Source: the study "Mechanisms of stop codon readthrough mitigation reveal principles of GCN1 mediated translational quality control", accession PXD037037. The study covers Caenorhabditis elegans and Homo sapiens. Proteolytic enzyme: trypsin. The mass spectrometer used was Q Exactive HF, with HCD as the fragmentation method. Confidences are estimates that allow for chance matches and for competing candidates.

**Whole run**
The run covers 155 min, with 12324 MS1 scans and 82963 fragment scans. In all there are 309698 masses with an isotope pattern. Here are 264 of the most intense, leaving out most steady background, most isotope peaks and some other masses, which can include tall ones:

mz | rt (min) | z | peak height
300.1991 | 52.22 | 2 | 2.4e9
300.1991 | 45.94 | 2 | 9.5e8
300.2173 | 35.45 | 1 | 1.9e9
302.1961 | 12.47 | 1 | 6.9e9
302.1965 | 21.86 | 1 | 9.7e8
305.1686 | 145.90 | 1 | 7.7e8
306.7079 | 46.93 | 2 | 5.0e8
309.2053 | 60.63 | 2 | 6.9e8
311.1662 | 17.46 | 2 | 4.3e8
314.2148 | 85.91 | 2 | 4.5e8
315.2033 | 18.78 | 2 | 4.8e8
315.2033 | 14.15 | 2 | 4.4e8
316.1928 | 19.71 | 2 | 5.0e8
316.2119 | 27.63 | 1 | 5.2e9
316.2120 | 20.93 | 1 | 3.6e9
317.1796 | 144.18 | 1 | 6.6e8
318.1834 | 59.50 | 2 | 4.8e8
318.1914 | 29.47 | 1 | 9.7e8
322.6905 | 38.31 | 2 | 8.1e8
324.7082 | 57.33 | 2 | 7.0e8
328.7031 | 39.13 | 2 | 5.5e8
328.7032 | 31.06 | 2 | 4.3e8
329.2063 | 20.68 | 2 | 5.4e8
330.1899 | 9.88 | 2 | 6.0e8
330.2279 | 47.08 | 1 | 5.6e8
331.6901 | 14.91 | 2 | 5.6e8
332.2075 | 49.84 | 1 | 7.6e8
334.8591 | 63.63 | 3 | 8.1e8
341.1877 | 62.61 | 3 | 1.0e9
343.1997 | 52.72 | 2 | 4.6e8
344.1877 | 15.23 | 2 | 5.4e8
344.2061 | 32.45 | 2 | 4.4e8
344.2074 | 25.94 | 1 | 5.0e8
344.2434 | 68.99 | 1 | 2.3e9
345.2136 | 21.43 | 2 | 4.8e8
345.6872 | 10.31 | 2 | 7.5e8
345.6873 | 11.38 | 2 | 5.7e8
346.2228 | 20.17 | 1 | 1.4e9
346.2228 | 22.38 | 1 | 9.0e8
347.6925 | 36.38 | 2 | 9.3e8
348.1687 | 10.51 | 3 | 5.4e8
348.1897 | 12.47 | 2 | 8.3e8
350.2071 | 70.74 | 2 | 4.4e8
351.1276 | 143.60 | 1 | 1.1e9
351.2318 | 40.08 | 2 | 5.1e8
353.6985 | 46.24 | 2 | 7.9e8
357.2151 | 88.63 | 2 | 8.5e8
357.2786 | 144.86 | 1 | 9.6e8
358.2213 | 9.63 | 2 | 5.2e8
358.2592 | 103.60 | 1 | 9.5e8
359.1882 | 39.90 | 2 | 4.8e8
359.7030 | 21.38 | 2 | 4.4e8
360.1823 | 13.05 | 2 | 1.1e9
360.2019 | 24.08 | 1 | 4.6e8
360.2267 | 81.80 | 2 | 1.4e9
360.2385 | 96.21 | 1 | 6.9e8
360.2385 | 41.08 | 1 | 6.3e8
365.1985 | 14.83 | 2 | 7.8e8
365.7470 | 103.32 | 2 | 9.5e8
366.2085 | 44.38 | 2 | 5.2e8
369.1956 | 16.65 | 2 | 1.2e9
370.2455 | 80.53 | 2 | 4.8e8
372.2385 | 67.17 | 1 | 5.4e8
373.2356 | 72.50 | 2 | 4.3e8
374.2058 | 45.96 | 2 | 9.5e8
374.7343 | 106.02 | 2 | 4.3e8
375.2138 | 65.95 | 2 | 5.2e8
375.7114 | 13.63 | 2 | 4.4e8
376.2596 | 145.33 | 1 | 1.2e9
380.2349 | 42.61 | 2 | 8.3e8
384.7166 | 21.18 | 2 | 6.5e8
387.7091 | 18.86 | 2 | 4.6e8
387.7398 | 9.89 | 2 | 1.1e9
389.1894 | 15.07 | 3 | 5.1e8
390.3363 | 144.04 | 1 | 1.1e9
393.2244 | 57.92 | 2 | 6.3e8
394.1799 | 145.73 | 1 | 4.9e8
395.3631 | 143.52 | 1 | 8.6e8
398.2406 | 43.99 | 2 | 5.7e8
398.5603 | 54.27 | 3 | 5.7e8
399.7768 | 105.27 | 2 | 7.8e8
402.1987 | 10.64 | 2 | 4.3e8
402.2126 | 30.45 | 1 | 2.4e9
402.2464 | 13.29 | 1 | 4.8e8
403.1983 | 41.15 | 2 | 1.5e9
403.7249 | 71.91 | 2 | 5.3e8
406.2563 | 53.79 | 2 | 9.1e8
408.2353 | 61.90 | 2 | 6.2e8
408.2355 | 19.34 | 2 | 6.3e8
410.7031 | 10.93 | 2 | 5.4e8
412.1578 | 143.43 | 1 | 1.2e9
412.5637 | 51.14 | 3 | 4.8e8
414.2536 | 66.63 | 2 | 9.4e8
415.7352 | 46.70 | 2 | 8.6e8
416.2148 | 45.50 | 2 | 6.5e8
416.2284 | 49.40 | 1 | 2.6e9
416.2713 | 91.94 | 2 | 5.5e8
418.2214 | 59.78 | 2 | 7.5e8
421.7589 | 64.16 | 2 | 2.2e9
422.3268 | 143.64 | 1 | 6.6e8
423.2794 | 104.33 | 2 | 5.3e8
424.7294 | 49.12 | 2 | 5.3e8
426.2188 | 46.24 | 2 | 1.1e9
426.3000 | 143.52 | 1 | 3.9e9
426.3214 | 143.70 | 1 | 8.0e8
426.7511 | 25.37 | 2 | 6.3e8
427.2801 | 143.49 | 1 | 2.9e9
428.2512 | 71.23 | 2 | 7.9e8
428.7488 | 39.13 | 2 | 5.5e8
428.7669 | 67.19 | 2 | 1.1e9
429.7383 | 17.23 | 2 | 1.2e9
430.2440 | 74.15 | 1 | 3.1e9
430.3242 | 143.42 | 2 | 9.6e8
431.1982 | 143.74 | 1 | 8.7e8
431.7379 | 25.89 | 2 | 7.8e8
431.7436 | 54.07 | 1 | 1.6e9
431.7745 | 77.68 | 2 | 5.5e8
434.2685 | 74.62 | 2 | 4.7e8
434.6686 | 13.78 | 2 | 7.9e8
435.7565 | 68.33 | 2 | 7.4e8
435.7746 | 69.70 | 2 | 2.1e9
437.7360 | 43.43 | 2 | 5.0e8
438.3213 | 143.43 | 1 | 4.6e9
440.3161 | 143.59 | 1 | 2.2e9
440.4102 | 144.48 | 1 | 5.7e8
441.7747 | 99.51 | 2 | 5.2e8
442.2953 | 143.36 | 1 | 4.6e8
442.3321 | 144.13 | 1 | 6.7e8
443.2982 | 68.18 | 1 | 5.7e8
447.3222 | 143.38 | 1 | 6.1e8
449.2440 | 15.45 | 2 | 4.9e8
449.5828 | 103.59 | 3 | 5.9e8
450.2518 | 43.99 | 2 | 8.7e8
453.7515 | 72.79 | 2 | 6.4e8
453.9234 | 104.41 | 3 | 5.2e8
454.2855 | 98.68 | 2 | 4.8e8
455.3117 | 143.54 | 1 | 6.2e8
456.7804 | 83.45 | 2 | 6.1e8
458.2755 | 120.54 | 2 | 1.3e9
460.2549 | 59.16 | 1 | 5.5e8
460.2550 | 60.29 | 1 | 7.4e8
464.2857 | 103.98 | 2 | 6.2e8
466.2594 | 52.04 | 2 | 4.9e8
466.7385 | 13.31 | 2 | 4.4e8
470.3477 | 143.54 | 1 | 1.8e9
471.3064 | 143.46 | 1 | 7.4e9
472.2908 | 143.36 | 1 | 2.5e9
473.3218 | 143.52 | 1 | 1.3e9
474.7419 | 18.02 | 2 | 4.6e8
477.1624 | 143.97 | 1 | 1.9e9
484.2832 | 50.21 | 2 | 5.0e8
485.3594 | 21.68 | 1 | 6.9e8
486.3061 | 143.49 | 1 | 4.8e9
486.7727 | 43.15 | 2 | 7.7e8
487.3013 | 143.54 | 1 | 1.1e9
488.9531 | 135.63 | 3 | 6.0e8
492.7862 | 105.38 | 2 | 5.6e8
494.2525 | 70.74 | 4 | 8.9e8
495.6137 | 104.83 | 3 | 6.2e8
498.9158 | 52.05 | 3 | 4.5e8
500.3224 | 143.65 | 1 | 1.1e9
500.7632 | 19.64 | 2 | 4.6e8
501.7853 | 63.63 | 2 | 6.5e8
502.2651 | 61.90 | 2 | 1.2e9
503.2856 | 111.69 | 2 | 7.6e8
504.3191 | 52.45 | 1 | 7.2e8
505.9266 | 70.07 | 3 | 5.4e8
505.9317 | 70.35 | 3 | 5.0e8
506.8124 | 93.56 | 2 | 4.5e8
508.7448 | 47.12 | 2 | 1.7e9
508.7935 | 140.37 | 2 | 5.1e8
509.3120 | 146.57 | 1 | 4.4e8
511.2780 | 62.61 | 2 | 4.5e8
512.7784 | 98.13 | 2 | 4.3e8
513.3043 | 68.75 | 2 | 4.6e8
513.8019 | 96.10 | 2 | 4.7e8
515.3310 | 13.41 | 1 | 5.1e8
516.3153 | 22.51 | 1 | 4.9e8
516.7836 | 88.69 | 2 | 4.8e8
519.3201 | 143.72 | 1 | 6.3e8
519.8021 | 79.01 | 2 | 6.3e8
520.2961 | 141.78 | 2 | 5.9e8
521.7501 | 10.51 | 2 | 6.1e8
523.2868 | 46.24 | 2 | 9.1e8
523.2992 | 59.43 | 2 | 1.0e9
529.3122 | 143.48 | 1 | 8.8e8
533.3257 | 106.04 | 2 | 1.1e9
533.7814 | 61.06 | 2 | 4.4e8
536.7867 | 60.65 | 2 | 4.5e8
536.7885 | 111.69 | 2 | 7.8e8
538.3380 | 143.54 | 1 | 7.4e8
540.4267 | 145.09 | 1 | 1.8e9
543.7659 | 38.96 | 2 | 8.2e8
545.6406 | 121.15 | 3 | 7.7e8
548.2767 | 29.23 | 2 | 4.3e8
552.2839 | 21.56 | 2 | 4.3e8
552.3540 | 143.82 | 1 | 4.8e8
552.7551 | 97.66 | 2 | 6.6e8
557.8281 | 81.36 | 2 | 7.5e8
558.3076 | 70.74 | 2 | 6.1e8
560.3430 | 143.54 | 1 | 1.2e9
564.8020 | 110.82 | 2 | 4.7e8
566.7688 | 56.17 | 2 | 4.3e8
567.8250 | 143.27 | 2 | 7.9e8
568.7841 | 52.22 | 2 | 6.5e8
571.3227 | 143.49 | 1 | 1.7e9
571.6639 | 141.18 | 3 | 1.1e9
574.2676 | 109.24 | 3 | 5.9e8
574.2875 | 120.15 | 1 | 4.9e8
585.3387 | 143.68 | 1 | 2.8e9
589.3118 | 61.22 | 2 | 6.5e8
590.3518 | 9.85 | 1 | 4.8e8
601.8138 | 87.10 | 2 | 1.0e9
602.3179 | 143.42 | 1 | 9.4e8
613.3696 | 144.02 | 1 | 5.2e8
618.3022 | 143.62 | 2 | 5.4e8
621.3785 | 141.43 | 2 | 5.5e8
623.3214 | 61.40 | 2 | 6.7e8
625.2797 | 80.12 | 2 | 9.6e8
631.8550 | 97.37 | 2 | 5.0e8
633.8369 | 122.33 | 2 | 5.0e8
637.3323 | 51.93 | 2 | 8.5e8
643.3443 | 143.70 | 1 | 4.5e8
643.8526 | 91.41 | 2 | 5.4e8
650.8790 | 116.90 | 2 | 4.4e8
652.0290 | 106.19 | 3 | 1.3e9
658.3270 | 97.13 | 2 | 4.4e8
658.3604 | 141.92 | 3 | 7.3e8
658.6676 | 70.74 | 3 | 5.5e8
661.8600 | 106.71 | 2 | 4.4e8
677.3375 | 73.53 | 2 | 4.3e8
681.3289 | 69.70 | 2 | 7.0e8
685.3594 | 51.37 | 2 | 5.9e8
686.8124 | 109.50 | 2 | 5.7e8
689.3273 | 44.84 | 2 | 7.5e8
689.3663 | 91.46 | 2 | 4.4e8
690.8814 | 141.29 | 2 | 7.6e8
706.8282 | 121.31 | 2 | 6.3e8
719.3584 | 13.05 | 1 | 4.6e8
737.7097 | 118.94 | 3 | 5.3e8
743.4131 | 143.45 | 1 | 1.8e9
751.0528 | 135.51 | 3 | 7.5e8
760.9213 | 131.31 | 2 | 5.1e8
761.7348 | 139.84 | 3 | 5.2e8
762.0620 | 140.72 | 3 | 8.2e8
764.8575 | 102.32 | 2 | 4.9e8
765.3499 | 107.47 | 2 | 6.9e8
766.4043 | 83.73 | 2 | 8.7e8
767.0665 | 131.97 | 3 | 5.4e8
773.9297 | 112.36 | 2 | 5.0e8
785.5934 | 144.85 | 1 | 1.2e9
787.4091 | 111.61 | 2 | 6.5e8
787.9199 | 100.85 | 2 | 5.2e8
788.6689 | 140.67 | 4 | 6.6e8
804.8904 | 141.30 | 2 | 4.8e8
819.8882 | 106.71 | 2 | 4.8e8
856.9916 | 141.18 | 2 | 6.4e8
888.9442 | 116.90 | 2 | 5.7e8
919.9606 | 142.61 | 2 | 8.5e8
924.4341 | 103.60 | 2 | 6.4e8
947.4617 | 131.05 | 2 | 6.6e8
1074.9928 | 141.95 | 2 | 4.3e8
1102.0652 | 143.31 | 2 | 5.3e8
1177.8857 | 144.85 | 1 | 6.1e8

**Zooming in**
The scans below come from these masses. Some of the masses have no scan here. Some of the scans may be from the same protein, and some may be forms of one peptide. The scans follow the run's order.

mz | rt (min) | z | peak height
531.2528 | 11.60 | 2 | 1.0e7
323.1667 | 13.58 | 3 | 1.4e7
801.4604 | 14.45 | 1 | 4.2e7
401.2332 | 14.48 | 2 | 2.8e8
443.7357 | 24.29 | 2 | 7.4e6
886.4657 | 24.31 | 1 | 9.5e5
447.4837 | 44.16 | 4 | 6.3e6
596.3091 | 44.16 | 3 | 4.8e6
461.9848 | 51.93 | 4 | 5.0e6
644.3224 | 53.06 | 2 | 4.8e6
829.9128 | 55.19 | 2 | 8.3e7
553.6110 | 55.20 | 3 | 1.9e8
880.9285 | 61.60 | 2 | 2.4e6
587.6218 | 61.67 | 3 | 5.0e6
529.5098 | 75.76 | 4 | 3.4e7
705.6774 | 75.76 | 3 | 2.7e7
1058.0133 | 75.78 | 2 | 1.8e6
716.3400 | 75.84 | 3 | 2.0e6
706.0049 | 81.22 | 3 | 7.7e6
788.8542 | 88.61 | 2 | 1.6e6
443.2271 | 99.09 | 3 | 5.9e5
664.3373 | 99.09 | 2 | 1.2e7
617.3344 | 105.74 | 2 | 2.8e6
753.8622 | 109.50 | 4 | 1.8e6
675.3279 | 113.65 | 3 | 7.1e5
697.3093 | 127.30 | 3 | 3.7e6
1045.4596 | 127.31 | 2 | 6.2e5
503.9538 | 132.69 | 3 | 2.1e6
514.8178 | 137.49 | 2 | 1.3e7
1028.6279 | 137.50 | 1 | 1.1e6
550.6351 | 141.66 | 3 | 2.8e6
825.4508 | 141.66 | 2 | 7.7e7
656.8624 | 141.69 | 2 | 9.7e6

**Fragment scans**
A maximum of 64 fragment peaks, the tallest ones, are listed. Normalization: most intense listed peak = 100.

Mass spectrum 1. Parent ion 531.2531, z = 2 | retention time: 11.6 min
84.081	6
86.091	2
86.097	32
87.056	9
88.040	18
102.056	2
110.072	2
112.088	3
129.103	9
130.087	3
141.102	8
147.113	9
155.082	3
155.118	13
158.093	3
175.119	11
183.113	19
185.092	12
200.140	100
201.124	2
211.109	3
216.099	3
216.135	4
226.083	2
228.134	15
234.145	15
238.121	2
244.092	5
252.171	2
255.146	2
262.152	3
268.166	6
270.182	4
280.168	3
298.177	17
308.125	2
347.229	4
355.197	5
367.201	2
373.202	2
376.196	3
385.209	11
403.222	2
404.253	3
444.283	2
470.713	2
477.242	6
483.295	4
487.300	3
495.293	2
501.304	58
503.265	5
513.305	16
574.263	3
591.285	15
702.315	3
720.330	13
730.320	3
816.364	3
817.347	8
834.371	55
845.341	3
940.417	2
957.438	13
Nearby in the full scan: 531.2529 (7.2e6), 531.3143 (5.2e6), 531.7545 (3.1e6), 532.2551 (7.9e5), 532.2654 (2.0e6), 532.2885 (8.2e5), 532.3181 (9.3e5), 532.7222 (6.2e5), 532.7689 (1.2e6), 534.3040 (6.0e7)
Peak assignments:
* 175.119 = y1
* 262.152 = y2
* 376.196 = y3
* 477.242 = y4
* 591.285 = y5
* 720.330 = y6
* 834.371 = y7
* 228.134 = b2
* 158.093 = y1-NH3
* 574.263 = y5-NH3
* 702.315 = y6-H2O
* 816.364 = y7-H2O
* 817.347 = y7-NH3
* 211.109 = b2-NH3
* 87.056 = a1
* 200.140 = a2
* 216.099 = int(NT)
* 226.083 = int(NE-H2O)
* 244.092 = int(NE)
* 86.097 = L/I immonium
* 102.056 = E immonium
* 112.088 = R-NH3 immonium
Leading candidate: NINENTNSR [almost certain, 99%]

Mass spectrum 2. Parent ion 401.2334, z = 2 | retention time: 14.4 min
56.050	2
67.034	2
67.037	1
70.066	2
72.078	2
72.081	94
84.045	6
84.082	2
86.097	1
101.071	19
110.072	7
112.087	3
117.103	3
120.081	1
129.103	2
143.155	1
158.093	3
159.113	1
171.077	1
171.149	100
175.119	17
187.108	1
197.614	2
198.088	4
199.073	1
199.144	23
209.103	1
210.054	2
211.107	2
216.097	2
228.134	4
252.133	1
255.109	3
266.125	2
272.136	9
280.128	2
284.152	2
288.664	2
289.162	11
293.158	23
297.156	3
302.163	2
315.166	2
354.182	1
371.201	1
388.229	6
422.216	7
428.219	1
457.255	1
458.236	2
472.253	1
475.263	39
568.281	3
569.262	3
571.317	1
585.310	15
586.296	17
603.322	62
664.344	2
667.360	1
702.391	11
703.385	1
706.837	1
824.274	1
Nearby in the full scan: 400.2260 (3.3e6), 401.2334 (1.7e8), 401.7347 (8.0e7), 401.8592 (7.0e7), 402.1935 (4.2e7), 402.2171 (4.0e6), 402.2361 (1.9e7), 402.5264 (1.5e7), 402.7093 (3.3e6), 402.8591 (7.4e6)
Peak assignments:
* 175.119 = y1
* 289.162 = y2
* 388.229 = y3
* 475.263 = y4
* 603.322 = y5
* 302.163 = y5 2+
* 702.391 = y6
* 199.144 = b2
* 158.093 = y1-NH3
* 272.136 = y2-NH3
* 371.201 = y3-NH3
* 457.255 = y4-H2O
* 458.236 = y4-NH3
* 585.310 = y5-H2O
* 586.296 = y5-NH3
* 293.158 = y5-H2O 2+
* 171.149 = a2
* 159.113 = int(SV-CO)
* 187.108 = int(SV)
* 198.088 = int(QS-H2O)
* 216.097 = int(QS)
* 228.134 = int(VQ)
* 297.156 = int(VQS-H2O)
* 315.166 = int(VQS)
* 72.081 = V immonium
* 84.045 = Q-NH3 immonium
* 101.071 = Q immonium
* 112.087 = R-NH3 immonium
Leading candidate: VVQSVNR [highly likely, 95%]

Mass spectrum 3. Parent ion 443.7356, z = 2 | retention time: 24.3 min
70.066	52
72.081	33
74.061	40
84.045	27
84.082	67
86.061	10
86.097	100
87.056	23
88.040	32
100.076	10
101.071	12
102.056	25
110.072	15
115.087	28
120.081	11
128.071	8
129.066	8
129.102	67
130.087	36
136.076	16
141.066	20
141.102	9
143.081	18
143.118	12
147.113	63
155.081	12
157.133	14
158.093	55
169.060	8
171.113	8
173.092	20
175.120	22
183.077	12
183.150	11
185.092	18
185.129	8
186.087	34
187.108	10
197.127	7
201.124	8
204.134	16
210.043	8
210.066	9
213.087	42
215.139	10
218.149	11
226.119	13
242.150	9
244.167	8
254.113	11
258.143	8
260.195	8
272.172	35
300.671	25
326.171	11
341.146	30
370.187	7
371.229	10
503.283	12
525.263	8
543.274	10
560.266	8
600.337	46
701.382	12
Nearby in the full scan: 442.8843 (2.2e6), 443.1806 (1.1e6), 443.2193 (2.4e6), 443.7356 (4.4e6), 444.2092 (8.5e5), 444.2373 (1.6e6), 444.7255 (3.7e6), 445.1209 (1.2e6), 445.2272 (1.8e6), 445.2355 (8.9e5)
Peak assignments:
* 147.113 = y1
* 260.195 = y2
* 503.283 = y4
* 600.337 = y5
* 300.671 = y5 2+
* 701.382 = y6
* 186.087 = b2
* 129.102 = y1-H2O
* 130.087 = y1-NH3
* 371.229 = y3-NH3
* 169.060 = b2-NH3
* 87.056 = a1
* 158.093 = a2
* 341.146 = int(PDQ)
* 70.066 = P immonium
* 74.061 = T immonium
* 84.045 = Q-NH3 immonium
* 84.082 = K-NH3 immonium
* 86.097 = L/I immonium
* 88.040 = D immonium
* 101.071 = Q immonium
Leading candidate: NATPDQLK [almost certain, 99%]

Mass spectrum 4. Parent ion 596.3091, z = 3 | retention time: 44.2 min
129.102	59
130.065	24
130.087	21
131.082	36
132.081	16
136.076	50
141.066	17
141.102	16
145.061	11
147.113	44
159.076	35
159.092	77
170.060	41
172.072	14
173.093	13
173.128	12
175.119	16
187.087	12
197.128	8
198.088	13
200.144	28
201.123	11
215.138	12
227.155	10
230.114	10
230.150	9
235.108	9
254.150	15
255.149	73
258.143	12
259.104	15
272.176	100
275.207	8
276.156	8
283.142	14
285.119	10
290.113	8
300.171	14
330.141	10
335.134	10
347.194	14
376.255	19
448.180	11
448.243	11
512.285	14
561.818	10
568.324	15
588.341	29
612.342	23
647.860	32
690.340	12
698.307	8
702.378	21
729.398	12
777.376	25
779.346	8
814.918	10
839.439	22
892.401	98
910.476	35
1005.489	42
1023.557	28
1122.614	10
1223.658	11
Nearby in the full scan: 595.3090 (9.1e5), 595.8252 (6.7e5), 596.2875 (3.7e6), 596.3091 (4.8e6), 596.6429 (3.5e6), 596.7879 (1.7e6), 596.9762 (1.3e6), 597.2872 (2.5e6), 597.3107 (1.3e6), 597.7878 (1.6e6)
Peak assignments:
* 147.113 = y1
* 275.207 = y2
* 376.255 = y3
* 588.341 = y5
* 702.378 = y6
* 839.439 = y7
* 910.476 = y8
* 1023.557 = y9
* 512.285 = y9 2+
* 1122.614 = y10
* 561.818 = y10 2+
* 612.342 = y11 2+
* 647.860 = y12 2+
* 729.398 = y13 2+
* 814.918 = y15 2+
* 159.076 = b2
* 330.141 = b4
* 129.102 = y1-H2O
* 130.087 = y1-NH3
* 141.066 = b2-H2O
* 198.088 = b3-H2O
* 131.082 = a2
* 259.104 = int(SGN)
* 335.134 = int(GNY)
* 136.076 = Y immonium
Leading candidate: ASGNYATVIAHNPDTKK [almost certain, 99%]
Further peaks fit a co-eluting peptide: WLDSNQTAEK (2+), giving y2 276.156, b2 300.171, y3 347.194, y4 448.243, y6 690.340, y7 777.376, y8 892.401, y9 1005.489

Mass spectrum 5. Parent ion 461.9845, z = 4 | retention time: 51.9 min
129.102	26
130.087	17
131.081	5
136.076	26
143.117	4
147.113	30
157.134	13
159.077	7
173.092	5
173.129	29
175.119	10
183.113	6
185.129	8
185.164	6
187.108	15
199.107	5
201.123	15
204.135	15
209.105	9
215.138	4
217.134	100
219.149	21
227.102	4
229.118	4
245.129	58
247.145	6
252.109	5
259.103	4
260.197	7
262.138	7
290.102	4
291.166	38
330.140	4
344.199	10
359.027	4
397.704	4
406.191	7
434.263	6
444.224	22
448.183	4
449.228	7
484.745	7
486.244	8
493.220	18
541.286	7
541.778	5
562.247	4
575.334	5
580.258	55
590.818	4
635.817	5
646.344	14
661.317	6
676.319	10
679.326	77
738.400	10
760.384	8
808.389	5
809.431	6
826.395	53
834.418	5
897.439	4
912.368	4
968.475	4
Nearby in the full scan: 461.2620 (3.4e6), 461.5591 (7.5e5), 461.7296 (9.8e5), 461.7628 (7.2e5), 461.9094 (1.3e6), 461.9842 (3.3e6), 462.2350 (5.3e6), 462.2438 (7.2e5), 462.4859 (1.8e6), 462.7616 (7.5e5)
Compared with scan 4, this peptide measures about 58.00 Da heavier. Recurring here: that scan's b2, b4 and y1. Shifted by that mass: that scan's y3 to 434.263, y5 to 646.344, y6 to 760.384, y7 to 897.439, y8 to 968.475.
Peak assignments:
* 147.113 = y1
* 434.263 = y3
* 646.344 = y5
* 760.384 = y6
* 897.439 = y7
* 449.228 = y7 2+
* 968.475 = y8
* 484.745 = y8 2+
* 541.286 = y9 2+
* 590.818 = y10 2+
* 444.224 = y16 4+
* 159.077 = b2
* 330.140 = b4
* 129.102 = y1-H2O
* 130.087 = y1-NH3
* 131.081 = a2
* 136.076 = Y immonium
Leading candidate: ASGNYATVIAHNPDTK[+58.0055]K [more likely than not, 70%]

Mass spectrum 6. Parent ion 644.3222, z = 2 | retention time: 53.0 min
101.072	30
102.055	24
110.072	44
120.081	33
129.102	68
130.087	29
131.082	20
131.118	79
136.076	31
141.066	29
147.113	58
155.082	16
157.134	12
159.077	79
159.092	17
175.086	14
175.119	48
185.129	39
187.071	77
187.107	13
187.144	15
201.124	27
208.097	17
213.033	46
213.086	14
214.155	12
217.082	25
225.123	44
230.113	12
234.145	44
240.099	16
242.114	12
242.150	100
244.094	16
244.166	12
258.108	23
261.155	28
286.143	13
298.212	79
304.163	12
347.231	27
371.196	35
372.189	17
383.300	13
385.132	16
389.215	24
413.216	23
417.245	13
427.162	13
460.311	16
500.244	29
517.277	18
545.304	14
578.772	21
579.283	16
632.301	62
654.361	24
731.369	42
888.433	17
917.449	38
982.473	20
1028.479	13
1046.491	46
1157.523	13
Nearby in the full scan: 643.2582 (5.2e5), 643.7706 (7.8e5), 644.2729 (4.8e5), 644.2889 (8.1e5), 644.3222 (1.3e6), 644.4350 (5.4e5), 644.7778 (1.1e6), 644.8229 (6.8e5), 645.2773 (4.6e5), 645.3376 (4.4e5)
Peak assignments:
* 147.113 = y1
* 261.155 = y3
* 389.215 = y4
* 517.277 = y5
* 632.301 = y6
* 731.369 = y7
* 917.449 = y8
* 1046.491 = y9
* 242.150 = b2
* 371.196 = b3
* 129.102 = y1-H2O
* 130.087 = y1-NH3
* 187.107 = y2-NH3
* 372.189 = y4-NH3
* 500.244 = y5-NH3
* 1028.479 = y9-H2O
* 1157.523 = y10-NH3
* 578.772 = y10-H2O 2+
* 225.123 = b2-NH3
* 214.155 = a2
* 101.072 = Q immonium
* 102.055 = E immonium
* 159.092 = W immonium
Leading candidate: IQEWVDQQGGK [almost certain, 99%]

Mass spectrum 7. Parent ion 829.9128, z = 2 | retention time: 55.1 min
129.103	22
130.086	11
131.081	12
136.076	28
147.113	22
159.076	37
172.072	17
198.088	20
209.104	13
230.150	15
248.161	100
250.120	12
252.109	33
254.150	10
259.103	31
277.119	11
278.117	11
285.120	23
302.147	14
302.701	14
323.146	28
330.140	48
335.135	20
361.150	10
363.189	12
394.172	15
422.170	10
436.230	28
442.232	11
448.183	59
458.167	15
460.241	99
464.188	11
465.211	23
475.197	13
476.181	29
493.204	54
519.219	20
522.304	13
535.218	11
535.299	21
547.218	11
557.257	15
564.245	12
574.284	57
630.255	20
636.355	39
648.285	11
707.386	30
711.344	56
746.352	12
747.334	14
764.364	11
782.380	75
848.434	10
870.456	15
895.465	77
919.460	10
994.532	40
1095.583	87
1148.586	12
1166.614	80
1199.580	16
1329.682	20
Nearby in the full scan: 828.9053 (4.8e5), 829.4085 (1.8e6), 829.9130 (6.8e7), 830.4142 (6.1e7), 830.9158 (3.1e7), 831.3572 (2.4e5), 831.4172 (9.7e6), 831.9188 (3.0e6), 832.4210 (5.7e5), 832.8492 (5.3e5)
Against scan 4, this peptide measures about 128.09 Da lighter. Shared peaks include scan 4's b2, b4 and y1. Moved by the same mass: scan 4's y3 to 248.161 (y2 here), y5 to 460.241 (y4 here), y6 to 574.284 (y5 here), y7 to 711.344 (y6 here), y8 to 782.380 (y7 here).
Peak assignments:
* 147.113 = y1
* 248.161 = y2
* 363.189 = y3
* 460.241 = y4
* 574.284 = y5
* 711.344 = y6
* 782.380 = y7
* 895.465 = y8
* 994.532 = y9
* 1095.583 = y10
* 1166.614 = y11
* 1329.682 = y12
* 159.076 = b2
* 330.140 = b4
* 493.204 = b5
* 564.245 = b6
* 764.364 = b8
* 1199.580 = b12
* 129.103 = y1-H2O
* 130.086 = y1-NH3
* 230.150 = y2-H2O
* 442.232 = y4-H2O
* 557.257 = y5-NH3
* 198.088 = b3-H2O
* 475.197 = b5-H2O
* 476.181 = b5-NH3
* 547.218 = b6-NH3
* 746.352 = b8-H2O
* 747.334 = b8-NH3
* 131.081 = a2
* 302.147 = a4
* 465.211 = a5
* 172.072 = int(GN)
* 209.104 = int(AH)
* 250.120 = int(NY-CO)
* 252.109 = int(HN)
* 259.103 = int(SGN)
* 278.117 = int(NY)
* 323.146 = int(AHN)
* 335.135 = int(GNY)
* 422.170 = int(SGNY)
* 436.230 = int(IAHN)
* 464.188 = int(HNPD)
* 136.076 = Y immonium
Leading candidate: ASGNYATVIAHNPDTK [almost certain, 99%]

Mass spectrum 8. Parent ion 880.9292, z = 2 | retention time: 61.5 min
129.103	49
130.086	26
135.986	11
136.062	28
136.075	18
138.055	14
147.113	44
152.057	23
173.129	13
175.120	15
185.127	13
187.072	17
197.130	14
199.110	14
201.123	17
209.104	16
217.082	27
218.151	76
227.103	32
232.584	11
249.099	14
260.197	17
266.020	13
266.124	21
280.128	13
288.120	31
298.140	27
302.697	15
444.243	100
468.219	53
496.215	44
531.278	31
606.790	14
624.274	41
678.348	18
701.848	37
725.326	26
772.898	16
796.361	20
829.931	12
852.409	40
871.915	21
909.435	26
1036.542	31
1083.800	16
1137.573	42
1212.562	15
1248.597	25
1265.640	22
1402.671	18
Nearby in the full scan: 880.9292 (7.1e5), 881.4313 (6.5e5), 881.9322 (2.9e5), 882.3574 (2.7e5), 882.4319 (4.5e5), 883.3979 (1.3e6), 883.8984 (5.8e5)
Peak assignments:
* 147.113 = y1
* 218.151 = y2
* 444.243 = y4
* 531.278 = y5
* 678.348 = y6
* 852.409 = y8
* 1036.542 = y10
* 1137.573 = y11
* 1265.640 = y12
* 701.848 = y13 2+
* 772.898 = y15 2+
* 217.082 = b2
* 288.120 = b3
* 496.215 = b5
* 624.274 = b6
* 725.326 = b7
* 796.361 = b8
* 909.435 = b9
* 129.103 = y1-H2O
* 130.086 = y1-NH3
* 201.123 = y2-NH3
* 1248.597 = y12-NH3
* 1212.562 = b12-H2O
* 606.790 = b12-H2O 2+
* 468.219 = a5
* 871.915 = prec-H2O 2+
* 185.127 = int(AI)
* 199.110 = int(PE-CO)
* 209.104 = int(AH)
* 227.103 = int(PE)
* 266.124 = int(HQ)
* 280.128 = int(PEA-H2O)
* 298.140 = int(PEA)
Leading candidate: SEAAHQTAISSFSPEAK [almost certain, 99%]

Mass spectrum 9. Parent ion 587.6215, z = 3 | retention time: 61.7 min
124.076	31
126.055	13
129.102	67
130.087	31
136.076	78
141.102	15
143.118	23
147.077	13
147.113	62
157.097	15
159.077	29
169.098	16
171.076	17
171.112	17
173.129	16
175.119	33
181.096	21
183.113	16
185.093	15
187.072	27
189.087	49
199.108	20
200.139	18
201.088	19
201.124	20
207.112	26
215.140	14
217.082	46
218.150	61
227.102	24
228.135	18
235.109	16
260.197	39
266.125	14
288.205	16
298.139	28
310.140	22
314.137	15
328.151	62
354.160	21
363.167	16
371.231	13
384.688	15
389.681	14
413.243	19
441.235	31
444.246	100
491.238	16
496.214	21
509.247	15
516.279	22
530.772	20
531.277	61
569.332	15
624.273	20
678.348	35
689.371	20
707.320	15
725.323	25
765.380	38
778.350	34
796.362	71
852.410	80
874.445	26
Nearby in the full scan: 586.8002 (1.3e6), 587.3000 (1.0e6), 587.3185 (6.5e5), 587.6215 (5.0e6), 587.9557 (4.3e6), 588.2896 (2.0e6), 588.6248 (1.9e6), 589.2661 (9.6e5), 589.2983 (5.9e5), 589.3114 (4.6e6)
Same neutral mass as scan 8, at another charge and at about the same time. The peaks in common include scan 8's b7, b8, y1, y2, y4, y5, y6 and y8.
Peak assignments:
* 147.113 = y1
* 218.150 = y2
* 444.246 = y4
* 531.277 = y5
* 678.348 = y6
* 765.380 = y7
* 852.410 = y8
* 217.082 = b2
* 496.214 = b5
* 624.273 = b6
* 725.323 = b7
* 363.167 = b7 2+
* 796.362 = b8
* 129.102 = y1-H2O
* 130.087 = y1-NH3
* 200.139 = y2-H2O
* 201.124 = y2-NH3
* 354.160 = b7-H2O 2+
* 778.350 = b8-H2O
* 389.681 = b8-H2O 2+
* 189.087 = a2
* 157.097 = int(SP-CO)
* 185.093 = int(SP)
* 199.108 = int(PE-CO)
* 201.088 = int(EA)
* 207.112 = int(SF-CO)
* 227.102 = int(PE)
* 235.109 = int(SF)
* 266.125 = int(HQ)
* 298.139 = int(PEA)
* 314.137 = int(SPE)
Leading candidate: SEAAHQTAISSFSPEAK [almost certain, 99%]

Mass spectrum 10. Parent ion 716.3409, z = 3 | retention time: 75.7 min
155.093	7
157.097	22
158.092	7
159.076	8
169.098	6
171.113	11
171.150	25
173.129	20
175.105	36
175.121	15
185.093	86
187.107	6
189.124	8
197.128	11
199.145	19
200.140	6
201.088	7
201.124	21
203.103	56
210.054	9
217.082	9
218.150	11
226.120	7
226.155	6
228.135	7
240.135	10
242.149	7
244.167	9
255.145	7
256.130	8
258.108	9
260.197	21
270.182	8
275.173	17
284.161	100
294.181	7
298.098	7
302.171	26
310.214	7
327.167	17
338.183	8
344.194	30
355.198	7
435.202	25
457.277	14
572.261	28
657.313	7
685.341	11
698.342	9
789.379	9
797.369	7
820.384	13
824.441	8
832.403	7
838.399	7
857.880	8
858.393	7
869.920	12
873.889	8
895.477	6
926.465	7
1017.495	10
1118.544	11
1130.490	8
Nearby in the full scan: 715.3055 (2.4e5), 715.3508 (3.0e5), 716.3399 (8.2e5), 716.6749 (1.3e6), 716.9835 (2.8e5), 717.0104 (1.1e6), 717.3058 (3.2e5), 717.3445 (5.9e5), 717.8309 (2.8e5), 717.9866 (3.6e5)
Peak assignments:
* 218.150 = y2
* 275.173 = y3
* 435.202 = y4
* 572.261 = y5
* 685.341 = y6
* 832.403 = y7
* 1017.495 = y9
* 1118.544 = y10
* 873.889 = y16 2+
* 203.103 = b2
* 302.171 = b3
* 200.140 = y2-H2O
* 201.124 = y2-NH3
* 185.093 = b2-H2O
* 284.161 = b3-H2O
* 175.105 = a2
* 159.076 = int(TG)
* 171.113 = int(VA)
* 171.150 = int(VV-CO)
* 199.145 = int(VV)
* 201.088 = int(AE)
* 242.149 = int(VAA)
* 258.108 = int(AEG)
* 270.182 = int(VVA)
* 298.098 = int(HC[+57.0215])
Leading candidate: TTVVAAEGM[+31.9898]HTGQFIHC[+57.0215]GAK [more likely than not, 80%]

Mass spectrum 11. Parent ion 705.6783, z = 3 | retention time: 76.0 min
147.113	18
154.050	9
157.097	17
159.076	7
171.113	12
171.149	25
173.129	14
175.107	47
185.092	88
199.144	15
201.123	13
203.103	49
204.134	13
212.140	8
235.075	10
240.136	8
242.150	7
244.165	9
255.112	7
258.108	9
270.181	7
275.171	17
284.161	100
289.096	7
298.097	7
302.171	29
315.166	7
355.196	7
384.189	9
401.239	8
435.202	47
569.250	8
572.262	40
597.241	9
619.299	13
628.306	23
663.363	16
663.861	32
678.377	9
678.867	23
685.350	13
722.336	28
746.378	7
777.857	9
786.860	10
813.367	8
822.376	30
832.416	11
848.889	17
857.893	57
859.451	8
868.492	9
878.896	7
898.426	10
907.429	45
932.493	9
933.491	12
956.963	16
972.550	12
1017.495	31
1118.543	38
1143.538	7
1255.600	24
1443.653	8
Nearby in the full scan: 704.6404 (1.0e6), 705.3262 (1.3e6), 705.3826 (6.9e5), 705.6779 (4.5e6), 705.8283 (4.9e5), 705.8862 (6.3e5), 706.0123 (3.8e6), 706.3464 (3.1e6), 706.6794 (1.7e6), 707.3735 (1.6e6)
Peak assignments:
* 147.113 = y1
* 275.171 = y3
* 435.202 = y4
* 572.262 = y5
* 685.350 = y6
* 832.416 = y7
* 1017.495 = y9
* 1118.543 = y10
* 1255.600 = y11
* 628.306 = y11 2+
* 1443.653 = y13
* 722.336 = y13 2+
* 786.860 = y14 2+
* 822.376 = y15 2+
* 857.893 = y16 2+
* 907.429 = y17 2+
* 956.963 = y18 2+
* 203.103 = b2
* 302.171 = b3
* 401.239 = b4
* 201.123 = y2-NH3
* 619.299 = y11-H2O 2+
* 777.857 = y14-H2O 2+
* 813.367 = y15-H2O 2+
* 848.889 = y16-H2O 2+
* 898.426 = y17-H2O 2+
* 185.092 = b2-H2O
* 284.161 = b3-H2O
* 175.107 = a2
* 159.076 = int(TG)
* 171.113 = int(VA)
* 171.149 = int(VV-CO)
* 199.144 = int(VV)
* 242.150 = int(VAA)
* 258.108 = int(AEG)
* 270.181 = int(VVA)
* 289.096 = int(C[+57.0215]GA)
* 298.097 = int(HC[+57.0215])
Leading candidate: TTVVAAEGMHTGQFIHC[+57.0215]GAK [almost certain, 99%]

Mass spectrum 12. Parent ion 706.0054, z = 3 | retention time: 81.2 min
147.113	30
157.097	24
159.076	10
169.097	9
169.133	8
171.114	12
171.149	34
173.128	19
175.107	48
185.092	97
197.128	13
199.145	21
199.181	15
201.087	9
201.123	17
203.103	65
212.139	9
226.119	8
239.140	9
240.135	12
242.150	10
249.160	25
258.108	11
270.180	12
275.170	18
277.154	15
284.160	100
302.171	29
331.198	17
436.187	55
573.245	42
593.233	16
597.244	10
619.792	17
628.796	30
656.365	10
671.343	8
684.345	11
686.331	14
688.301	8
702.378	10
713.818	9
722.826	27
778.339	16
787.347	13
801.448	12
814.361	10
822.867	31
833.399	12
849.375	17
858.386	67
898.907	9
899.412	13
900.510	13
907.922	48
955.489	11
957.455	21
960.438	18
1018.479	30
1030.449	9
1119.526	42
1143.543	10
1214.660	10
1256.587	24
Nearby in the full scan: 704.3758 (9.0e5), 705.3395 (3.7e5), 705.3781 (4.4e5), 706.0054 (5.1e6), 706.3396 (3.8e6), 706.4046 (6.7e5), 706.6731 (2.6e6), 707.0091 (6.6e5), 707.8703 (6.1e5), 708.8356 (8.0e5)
Peak assignments: nothing assigned
Leading candidate: no reliable match

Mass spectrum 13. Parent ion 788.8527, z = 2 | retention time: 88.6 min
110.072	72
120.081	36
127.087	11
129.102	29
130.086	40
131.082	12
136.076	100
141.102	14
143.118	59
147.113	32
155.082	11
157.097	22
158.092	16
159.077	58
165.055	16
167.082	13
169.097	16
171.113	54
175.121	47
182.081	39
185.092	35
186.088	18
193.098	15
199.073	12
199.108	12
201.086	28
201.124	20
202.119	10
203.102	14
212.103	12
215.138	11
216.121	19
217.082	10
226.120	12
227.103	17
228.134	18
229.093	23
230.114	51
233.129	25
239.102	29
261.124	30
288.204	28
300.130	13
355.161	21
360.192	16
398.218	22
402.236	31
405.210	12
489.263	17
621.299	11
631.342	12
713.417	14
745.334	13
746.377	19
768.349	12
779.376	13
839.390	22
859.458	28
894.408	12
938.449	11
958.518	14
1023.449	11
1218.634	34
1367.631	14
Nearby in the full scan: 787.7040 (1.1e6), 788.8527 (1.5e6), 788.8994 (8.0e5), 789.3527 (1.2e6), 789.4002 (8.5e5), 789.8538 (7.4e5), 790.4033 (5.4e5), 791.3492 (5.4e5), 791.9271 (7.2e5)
Peak assignments:
* 182.081 = y1
* 239.102 = y2
* 171.113 = b2
* 143.118 = a2
* 136.076 = Y immonium
Leading candidate: AVESM[+15.9949]QTYLNNAGY [about even, 60%]

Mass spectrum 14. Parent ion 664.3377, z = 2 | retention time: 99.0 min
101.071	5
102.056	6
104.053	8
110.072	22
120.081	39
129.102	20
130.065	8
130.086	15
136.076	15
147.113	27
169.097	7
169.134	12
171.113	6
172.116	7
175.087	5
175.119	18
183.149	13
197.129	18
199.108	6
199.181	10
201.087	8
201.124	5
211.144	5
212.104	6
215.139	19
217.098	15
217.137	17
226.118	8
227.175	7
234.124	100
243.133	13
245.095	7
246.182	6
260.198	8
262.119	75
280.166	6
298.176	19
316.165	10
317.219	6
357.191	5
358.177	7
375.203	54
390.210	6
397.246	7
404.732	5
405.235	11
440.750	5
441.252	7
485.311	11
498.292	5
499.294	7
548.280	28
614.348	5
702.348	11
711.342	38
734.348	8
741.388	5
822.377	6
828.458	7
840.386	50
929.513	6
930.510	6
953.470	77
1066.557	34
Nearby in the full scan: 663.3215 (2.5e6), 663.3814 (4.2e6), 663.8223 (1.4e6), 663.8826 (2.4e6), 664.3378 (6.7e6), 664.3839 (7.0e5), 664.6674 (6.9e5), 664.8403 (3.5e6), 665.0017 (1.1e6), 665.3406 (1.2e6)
Peak assignments:
* 175.119 = y1
* 390.210 = y4
* 548.280 = y6
* 711.342 = y7
* 840.386 = y8
* 953.470 = y9
* 1066.557 = y10
* 262.119 = b2
* 375.203 = b3
* 316.165 = y3-NH3
* 822.377 = y8-H2O
* 245.095 = b2-NH3
* 357.191 = b3-H2O
* 358.177 = b3-NH3
* 234.124 = a2
* 199.181 = int(II-CO)
* 215.139 = int(IE-CO)
* 227.175 = int(II)
* 243.133 = int(IE)
* 102.056 = E immonium
* 120.081 = F immonium
* 136.076 = Y immonium
Leading candidate: NFIIEYGTGSAR [almost certain, 99%]

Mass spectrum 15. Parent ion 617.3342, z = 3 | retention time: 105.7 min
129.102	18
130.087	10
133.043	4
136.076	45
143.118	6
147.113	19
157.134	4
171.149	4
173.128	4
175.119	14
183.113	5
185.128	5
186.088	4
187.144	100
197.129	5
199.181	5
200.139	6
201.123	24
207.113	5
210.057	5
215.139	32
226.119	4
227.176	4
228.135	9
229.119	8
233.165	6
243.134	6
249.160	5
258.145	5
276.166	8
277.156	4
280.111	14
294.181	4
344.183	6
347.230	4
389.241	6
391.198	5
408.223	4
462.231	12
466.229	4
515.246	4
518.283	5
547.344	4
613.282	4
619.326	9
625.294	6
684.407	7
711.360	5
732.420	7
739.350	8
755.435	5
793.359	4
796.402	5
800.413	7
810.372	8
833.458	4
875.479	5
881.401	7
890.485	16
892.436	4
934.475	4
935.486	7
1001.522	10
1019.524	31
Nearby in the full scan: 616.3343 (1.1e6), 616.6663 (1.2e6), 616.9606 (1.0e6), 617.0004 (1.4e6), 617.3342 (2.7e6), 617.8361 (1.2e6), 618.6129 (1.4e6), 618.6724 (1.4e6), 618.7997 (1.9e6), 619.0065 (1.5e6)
Peak assignments:
* 147.113 = y1
* 347.230 = y3
* 547.344 = y5
* 934.475 = y9
* 200.139 = b2
* 515.246 = b5
* 800.413 = b8
* 129.102 = y1-H2O
* 130.087 = y1-NH3
* 183.113 = b2-NH3
* 711.360 = b7-H2O
* 935.486 = y9 iso1
Leading candidate: KADAELTAISNDASLSIK at M+3 [highly likely, 90%]

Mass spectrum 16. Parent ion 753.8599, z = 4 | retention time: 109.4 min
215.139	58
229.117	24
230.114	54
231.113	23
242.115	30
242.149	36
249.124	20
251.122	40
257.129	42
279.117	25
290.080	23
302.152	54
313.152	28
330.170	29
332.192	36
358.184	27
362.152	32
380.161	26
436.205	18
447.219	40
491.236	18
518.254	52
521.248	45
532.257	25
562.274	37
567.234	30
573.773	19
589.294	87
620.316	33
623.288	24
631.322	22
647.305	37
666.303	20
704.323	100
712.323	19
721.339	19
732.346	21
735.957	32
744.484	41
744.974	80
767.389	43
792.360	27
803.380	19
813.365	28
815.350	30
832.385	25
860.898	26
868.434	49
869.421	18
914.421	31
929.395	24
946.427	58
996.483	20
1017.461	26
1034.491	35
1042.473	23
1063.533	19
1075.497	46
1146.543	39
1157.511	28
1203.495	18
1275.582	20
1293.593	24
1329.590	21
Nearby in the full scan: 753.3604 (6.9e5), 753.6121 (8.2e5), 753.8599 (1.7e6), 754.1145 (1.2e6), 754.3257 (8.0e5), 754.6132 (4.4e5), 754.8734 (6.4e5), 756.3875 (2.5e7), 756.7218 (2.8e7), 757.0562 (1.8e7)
Peak assignments:
* 332.192 = y3
* 447.219 = y4
* 518.254 = y5
* 589.294 = y6
* 704.323 = y7
* 832.385 = y8
* 946.427 = y9
* 1017.461 = y10
* 1329.590 = y14
* 302.152 = b3
* 251.122 = y5-NH3 2+
* 815.350 = y8-NH3
* 929.395 = y9-NH3
* 532.257 = b5-H2O
* 631.322 = b6-H2O
* 242.115 = int(AP[+15.9949]G)
* 313.152 = int(QAP[+15.9949])
* 362.152 = int(MFT-H2O)
* 380.161 = int(MFT)
* 491.236 = int(PHQQ)
* 562.274 = int(PHQQA)
Leading candidate: AVMFTVEITEPHQQAP[+15.9949]GAAANQDAADNAK at M+1 [highly likely, 85%]

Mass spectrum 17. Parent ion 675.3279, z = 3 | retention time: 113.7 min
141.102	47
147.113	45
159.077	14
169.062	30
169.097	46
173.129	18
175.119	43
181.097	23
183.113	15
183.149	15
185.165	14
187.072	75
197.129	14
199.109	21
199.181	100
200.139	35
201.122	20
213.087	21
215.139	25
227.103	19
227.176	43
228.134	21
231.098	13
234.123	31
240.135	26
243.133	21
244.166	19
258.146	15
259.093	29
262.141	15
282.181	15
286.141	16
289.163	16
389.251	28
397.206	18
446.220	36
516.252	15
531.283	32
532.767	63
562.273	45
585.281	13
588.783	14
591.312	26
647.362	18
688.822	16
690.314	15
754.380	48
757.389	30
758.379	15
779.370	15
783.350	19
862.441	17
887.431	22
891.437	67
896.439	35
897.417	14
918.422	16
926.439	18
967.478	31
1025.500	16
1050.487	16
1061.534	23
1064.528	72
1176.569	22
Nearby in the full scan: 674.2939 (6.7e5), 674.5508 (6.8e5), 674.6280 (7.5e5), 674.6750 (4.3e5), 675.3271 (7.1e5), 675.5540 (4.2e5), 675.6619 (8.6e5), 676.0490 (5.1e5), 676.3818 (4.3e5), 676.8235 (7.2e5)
Peak assignments:
* 175.119 = y1
* 389.251 = y3
* 591.312 = y5
* 754.380 = y6
* 891.437 = y7
* 446.220 = y7 2+
* 1061.534 = y9
* 1176.569 = y10
* 588.783 = y10 2+
* 688.822 = y12 2+
* 227.176 = b2
* 199.181 = a2
* 286.141 = int(DGI)
Leading candidate: LLEEYAEDGIHYSDTIR [almost certain, 99%]

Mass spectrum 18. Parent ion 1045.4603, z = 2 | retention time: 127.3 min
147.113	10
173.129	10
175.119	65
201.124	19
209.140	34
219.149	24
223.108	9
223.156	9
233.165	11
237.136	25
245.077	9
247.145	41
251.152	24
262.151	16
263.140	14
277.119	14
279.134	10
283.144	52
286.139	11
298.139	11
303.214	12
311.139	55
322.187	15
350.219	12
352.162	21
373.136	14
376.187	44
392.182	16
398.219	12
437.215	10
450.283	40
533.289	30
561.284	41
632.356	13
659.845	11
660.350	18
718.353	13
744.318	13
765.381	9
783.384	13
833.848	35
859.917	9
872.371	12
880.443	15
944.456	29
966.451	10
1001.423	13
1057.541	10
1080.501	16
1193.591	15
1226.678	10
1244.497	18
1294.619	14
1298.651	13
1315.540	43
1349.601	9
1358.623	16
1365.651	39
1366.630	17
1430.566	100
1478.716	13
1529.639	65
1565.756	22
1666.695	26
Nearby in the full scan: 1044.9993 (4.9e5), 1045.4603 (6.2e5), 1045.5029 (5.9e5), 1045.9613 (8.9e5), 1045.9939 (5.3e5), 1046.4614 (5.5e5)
Peak assignments:
* 175.119 = y1
* 437.215 = y3
* 744.318 = y5
* 872.371 = y6
* 1001.423 = y7
* 1244.497 = y9
* 1315.540 = y10
* 1430.566 = y11
* 1529.639 = y12
* 1666.695 = y13
* 833.848 = y13 2+
* 311.139 = b2
* 561.284 = b4
* 660.350 = b5
* 283.144 = a2
* 533.289 = a4
* 632.356 = a5
* 209.140 = int(HV-CO)
* 223.156 = int(IH-CO)
* 237.136 = int(HV)
* 251.152 = int(IH)
* 286.139 = int(VDA)
* 350.219 = int(IHV)
* 352.162 = int(HVD)
* 373.136 = int(NEE)
* 398.219 = int(FIH)
Leading candidate: YFIHVDANEEQC[+57.0215]FFDR [almost certain, 99%]

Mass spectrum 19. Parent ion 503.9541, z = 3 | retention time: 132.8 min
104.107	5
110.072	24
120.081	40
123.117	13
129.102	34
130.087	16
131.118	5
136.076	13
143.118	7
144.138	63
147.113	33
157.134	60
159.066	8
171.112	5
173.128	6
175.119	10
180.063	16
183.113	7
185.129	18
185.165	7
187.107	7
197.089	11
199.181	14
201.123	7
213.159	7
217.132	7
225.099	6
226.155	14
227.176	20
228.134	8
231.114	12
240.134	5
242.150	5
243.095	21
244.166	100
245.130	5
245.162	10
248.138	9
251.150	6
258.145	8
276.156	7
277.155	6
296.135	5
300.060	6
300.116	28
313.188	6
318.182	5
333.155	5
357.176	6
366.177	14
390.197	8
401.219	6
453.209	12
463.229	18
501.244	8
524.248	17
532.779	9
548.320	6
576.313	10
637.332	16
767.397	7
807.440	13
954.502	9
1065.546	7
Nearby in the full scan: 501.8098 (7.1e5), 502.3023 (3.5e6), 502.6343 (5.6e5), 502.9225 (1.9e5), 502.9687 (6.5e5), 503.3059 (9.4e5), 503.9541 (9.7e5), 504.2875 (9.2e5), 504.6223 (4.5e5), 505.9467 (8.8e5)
Peak assignments:
* 147.113 = y1
* 244.166 = y2
* 185.129 = b2
* 313.188 = b3
* 129.102 = y1-H2O
* 130.087 = y1-NH3
* 226.155 = y2-H2O
* 157.134 = a2
* 296.135 = int(ASH)
* 318.182 = int(FGL)
* 333.155 = int(QFG)
* 366.177 = int(HLD)
* 453.209 = int(SHLD)
* 463.229 = int(HLDP)
* 110.072 = H immonium
* 120.081 = F immonium
Leading candidate: ALQFGLLASHLDPK [more likely than not, 75%]

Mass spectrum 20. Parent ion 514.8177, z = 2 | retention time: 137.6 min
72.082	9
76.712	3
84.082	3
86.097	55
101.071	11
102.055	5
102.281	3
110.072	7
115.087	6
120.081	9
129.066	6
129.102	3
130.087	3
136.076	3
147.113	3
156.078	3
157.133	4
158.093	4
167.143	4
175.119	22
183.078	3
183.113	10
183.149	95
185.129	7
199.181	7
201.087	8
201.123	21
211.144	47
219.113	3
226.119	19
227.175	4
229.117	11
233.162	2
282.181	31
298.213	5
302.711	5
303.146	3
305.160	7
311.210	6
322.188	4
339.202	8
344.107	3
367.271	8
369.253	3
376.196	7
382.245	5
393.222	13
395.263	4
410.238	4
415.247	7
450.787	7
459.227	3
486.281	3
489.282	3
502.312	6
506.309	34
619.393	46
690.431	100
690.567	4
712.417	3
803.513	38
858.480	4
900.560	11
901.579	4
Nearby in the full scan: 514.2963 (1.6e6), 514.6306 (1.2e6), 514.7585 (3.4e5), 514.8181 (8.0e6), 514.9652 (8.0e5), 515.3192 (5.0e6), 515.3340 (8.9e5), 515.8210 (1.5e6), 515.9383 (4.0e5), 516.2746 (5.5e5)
Peak assignments:
* 175.119 = y1
* 322.188 = y2
* 393.222 = y3
* 506.309 = y4
* 619.393 = y5
* 690.431 = y6
* 803.513 = y7
* 900.560 = y8
* 450.787 = y8 2+
* 129.066 = b2
* 226.119 = b3
* 339.202 = b4
* 410.238 = b5
* 158.093 = y1-NH3
* 305.160 = y2-NH3
* 376.196 = y3-NH3
* 489.282 = y4-NH3
* 101.071 = a2
* 311.210 = a4
* 382.245 = a5
* 157.133 = int(LA-CO)
* 183.149 = int(PL-CO)
* 185.129 = int(LA)
* 199.181 = int(II-CO)
* 211.144 = int(PL)
* 219.113 = int(AF)
* 227.175 = int(II)
* 282.181 = int(APL)
* 298.213 = int(LAI)
* 369.253 = int(AIIA)
* 395.263 = int(PLAI)
* 86.097 = L/I immonium
* 120.081 = F immonium
Leading candidate: GAPLAIIAFR [almost certain, 99%]

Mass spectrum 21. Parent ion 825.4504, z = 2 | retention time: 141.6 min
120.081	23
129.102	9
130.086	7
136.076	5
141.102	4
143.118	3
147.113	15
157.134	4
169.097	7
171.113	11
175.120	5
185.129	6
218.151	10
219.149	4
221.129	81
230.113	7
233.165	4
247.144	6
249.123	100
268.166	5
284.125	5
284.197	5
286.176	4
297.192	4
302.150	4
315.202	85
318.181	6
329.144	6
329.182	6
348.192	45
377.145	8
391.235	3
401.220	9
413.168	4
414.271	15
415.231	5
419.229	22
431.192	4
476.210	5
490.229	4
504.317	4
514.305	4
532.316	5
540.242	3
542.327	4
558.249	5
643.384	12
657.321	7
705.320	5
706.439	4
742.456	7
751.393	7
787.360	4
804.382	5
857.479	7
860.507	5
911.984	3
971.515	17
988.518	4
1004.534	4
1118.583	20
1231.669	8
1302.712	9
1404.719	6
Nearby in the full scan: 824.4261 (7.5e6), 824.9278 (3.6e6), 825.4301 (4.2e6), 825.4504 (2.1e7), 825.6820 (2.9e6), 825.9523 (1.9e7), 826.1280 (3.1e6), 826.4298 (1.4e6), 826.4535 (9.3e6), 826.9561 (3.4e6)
Peak assignments:
* 147.113 = y1
* 218.151 = y2
* 315.202 = y3
* 414.271 = y4
* 542.327 = y5
* 857.479 = y8
* 971.515 = y9
* 1118.583 = y10
* 1231.669 = y11
* 1302.712 = y12
* 249.123 = b2
* 348.192 = b3
* 419.229 = b4
* 532.316 = b5
* 129.102 = y1-H2O
* 130.086 = y1-NH3
* 297.192 = y3-H2O
* 401.220 = b4-H2O
* 514.305 = b5-H2O
* 221.129 = a2
* 391.235 = a4
* 504.317 = a5
* 141.102 = int(PA-CO)
* 143.118 = int(VA-CO)
* 157.134 = int(AL-CO)
* 169.097 = int(PA)
* 171.113 = int(VA)
* 185.129 = int(AL)
* 219.149 = int(FV-CO)
* 230.113 = int(TQ)
* 247.144 = int(FV)
* 268.166 = int(VPA)
* 284.197 = int(VAL)
* 318.181 = int(FVA)
* 329.144 = int(NDV)
* 329.182 = int(VTQ)
* 377.145 = int(FND)
* 490.229 = int(LFND)
* 120.081 = F immonium
Leading candidate: TFVALFNDVTQVPAK [almost certain, 99%]

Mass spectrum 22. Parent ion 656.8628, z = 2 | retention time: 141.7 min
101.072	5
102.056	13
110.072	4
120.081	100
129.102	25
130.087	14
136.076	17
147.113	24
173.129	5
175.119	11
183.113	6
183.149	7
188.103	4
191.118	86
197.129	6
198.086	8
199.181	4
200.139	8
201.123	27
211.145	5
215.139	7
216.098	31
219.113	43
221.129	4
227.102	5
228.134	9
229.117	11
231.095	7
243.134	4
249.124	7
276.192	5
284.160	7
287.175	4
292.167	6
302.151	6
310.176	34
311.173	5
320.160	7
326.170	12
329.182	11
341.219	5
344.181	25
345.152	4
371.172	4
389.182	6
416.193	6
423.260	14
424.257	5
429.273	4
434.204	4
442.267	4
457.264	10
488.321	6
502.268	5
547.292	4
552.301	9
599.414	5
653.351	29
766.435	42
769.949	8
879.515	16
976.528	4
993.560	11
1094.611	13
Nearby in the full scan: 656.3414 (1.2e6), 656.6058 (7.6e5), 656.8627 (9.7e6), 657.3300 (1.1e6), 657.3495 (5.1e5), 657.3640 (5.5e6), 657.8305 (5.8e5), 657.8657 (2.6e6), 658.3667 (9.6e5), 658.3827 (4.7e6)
Peak assignments:
* 147.113 = y1
* 310.176 = y2
* 423.260 = y3
* 552.301 = y4
* 653.351 = y5
* 766.435 = y6
* 879.515 = y7
* 993.560 = y8
* 1094.611 = y9
* 219.113 = b2
* 320.160 = b3
* 434.204 = b4
* 547.292 = b5
* 129.102 = y1-H2O
* 130.087 = y1-NH3
* 976.528 = y8-NH3
* 302.151 = b3-H2O
* 416.193 = b4-H2O
* 191.118 = a2
* 292.167 = a3
* 188.103 = int(TN-CO)
* 197.129 = int(LT-H2O)
* 198.086 = int(TN-H2O)
* 200.139 = int(NI-CO)
* 215.139 = int(LT)
* 216.098 = int(TN)
* 221.129 = int(FT-CO)
* 228.134 = int(NI)
* 243.134 = int(EI)
* 249.124 = int(FT)
* 311.173 = int(TNI-H2O)
* 326.170 = int(LTE-H2O)
* 329.182 = int(TNI)
* 341.219 = int(NIL)
* 344.181 = int(LTE)
* 442.267 = int(TNIL)
* 457.264 = int(ILTE)
* 102.056 = E immonium
* 120.081 = F immonium
* 136.076 = Y immonium
Leading candidate: AFTNILTEIYK [almost certain, 99%]

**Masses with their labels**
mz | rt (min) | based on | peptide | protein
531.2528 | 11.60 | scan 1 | NINENTNSR | sel-9
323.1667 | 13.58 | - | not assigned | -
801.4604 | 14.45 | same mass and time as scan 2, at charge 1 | VVQSVNR | rpl-8
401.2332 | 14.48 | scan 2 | VVQSVNR | rpl-8
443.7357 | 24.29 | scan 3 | NATPDQLK | srlf-34
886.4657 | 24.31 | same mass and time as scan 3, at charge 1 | NATPDQLK | srlf-34
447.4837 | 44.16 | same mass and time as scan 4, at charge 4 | ASGNYATVIAHNPDTKK | rpl-8
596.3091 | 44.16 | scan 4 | ASGNYATVIAHNPDTKK | rpl-8
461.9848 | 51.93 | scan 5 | ASGNYATVIAHNPDTK[+58.0055]K (uncertain) | rpl-8, if the peptide is right
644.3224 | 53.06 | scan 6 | IQEWVDQQGGK | srlf-34
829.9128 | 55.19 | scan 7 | ASGNYATVIAHNPDTK | rpl-8
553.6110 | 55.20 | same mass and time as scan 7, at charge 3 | ASGNYATVIAHNPDTK | rpl-8
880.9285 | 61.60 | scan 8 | SEAAHQTAISSFSPEAK | srlf-34
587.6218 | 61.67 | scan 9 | SEAAHQTAISSFSPEAK | srlf-34
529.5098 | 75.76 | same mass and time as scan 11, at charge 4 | TTVVAAEGMHTGQFIHC[+57.0215]GAK | rpl-8
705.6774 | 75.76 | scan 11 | TTVVAAEGMHTGQFIHC[+57.0215]GAK | rpl-8
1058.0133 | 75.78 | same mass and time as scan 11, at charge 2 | TTVVAAEGMHTGQFIHC[+57.0215]GAK | rpl-8
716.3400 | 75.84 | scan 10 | TTVVAAEGM[+31.9898]HTGQFIHC[+57.0215]GAK (uncertain) | rpl-8, if the peptide is right
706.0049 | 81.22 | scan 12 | not assigned | -
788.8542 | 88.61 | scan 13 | AVESM[+15.9949]QTYLNNAGY (uncertain) | pfn-1, if the peptide is right
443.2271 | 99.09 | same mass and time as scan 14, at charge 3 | NFIIEYGTGSAR | asp-2
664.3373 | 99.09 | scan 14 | NFIIEYGTGSAR | asp-2
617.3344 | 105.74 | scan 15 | KADAELTAISNDASLSIK at M+3 | srlf-34
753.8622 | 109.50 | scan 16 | AVMFTVEITEPHQQAP[+15.9949]GAAANQDAADNAK at M+1 | sel-9
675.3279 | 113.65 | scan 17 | LLEEYAEDGIHYSDTIR | C14B9.8
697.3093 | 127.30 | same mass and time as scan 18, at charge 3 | YFIHVDANEEQC[+57.0215]FFDR | sel-9
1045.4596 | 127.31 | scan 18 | YFIHVDANEEQC[+57.0215]FFDR | sel-9
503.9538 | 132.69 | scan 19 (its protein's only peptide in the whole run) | ALQFGLLASHLDPK (uncertain) | tftc-3, if the peptide is right (rests on one peptide)
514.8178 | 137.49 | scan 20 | GAPLAIIAFR | rpl-8
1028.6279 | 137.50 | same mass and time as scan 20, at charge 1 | GAPLAIIAFR | rpl-8
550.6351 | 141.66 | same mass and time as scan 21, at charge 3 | TFVALFNDVTQVPAK | pfn-1
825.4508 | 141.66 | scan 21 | TFVALFNDVTQVPAK | pfn-1
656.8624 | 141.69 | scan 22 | AFTNILTEIYK | rab-11.1

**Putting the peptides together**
- Scans 1, 16 and 18: 3 peptides of Suppressor/enhancer of lin-12 protein 9 (sel-9, O17528). These scans cover residues 19-34, 103-131 and 162-170 of its 203 residues.
- Scans 2, 4, 7, 11 and 20: 5 peptides of Large ribosomal subunit protein uL2 (rpl-8, Q9XVF7). These scans cover residues 55-64, 74-93, 129-145 and 157-163 of its 260 residues. Scans 5 and 10 may belong here too.
- Scans 3, 6, 8, 9 and 15: 4 peptides of SXP/RAL-2 family protein Ani s 5-like cation-binding domain-containing protein (srlf-34, Q23683). These scans cover residues 29-36, 57-67 and 86-120 of its 147 residues.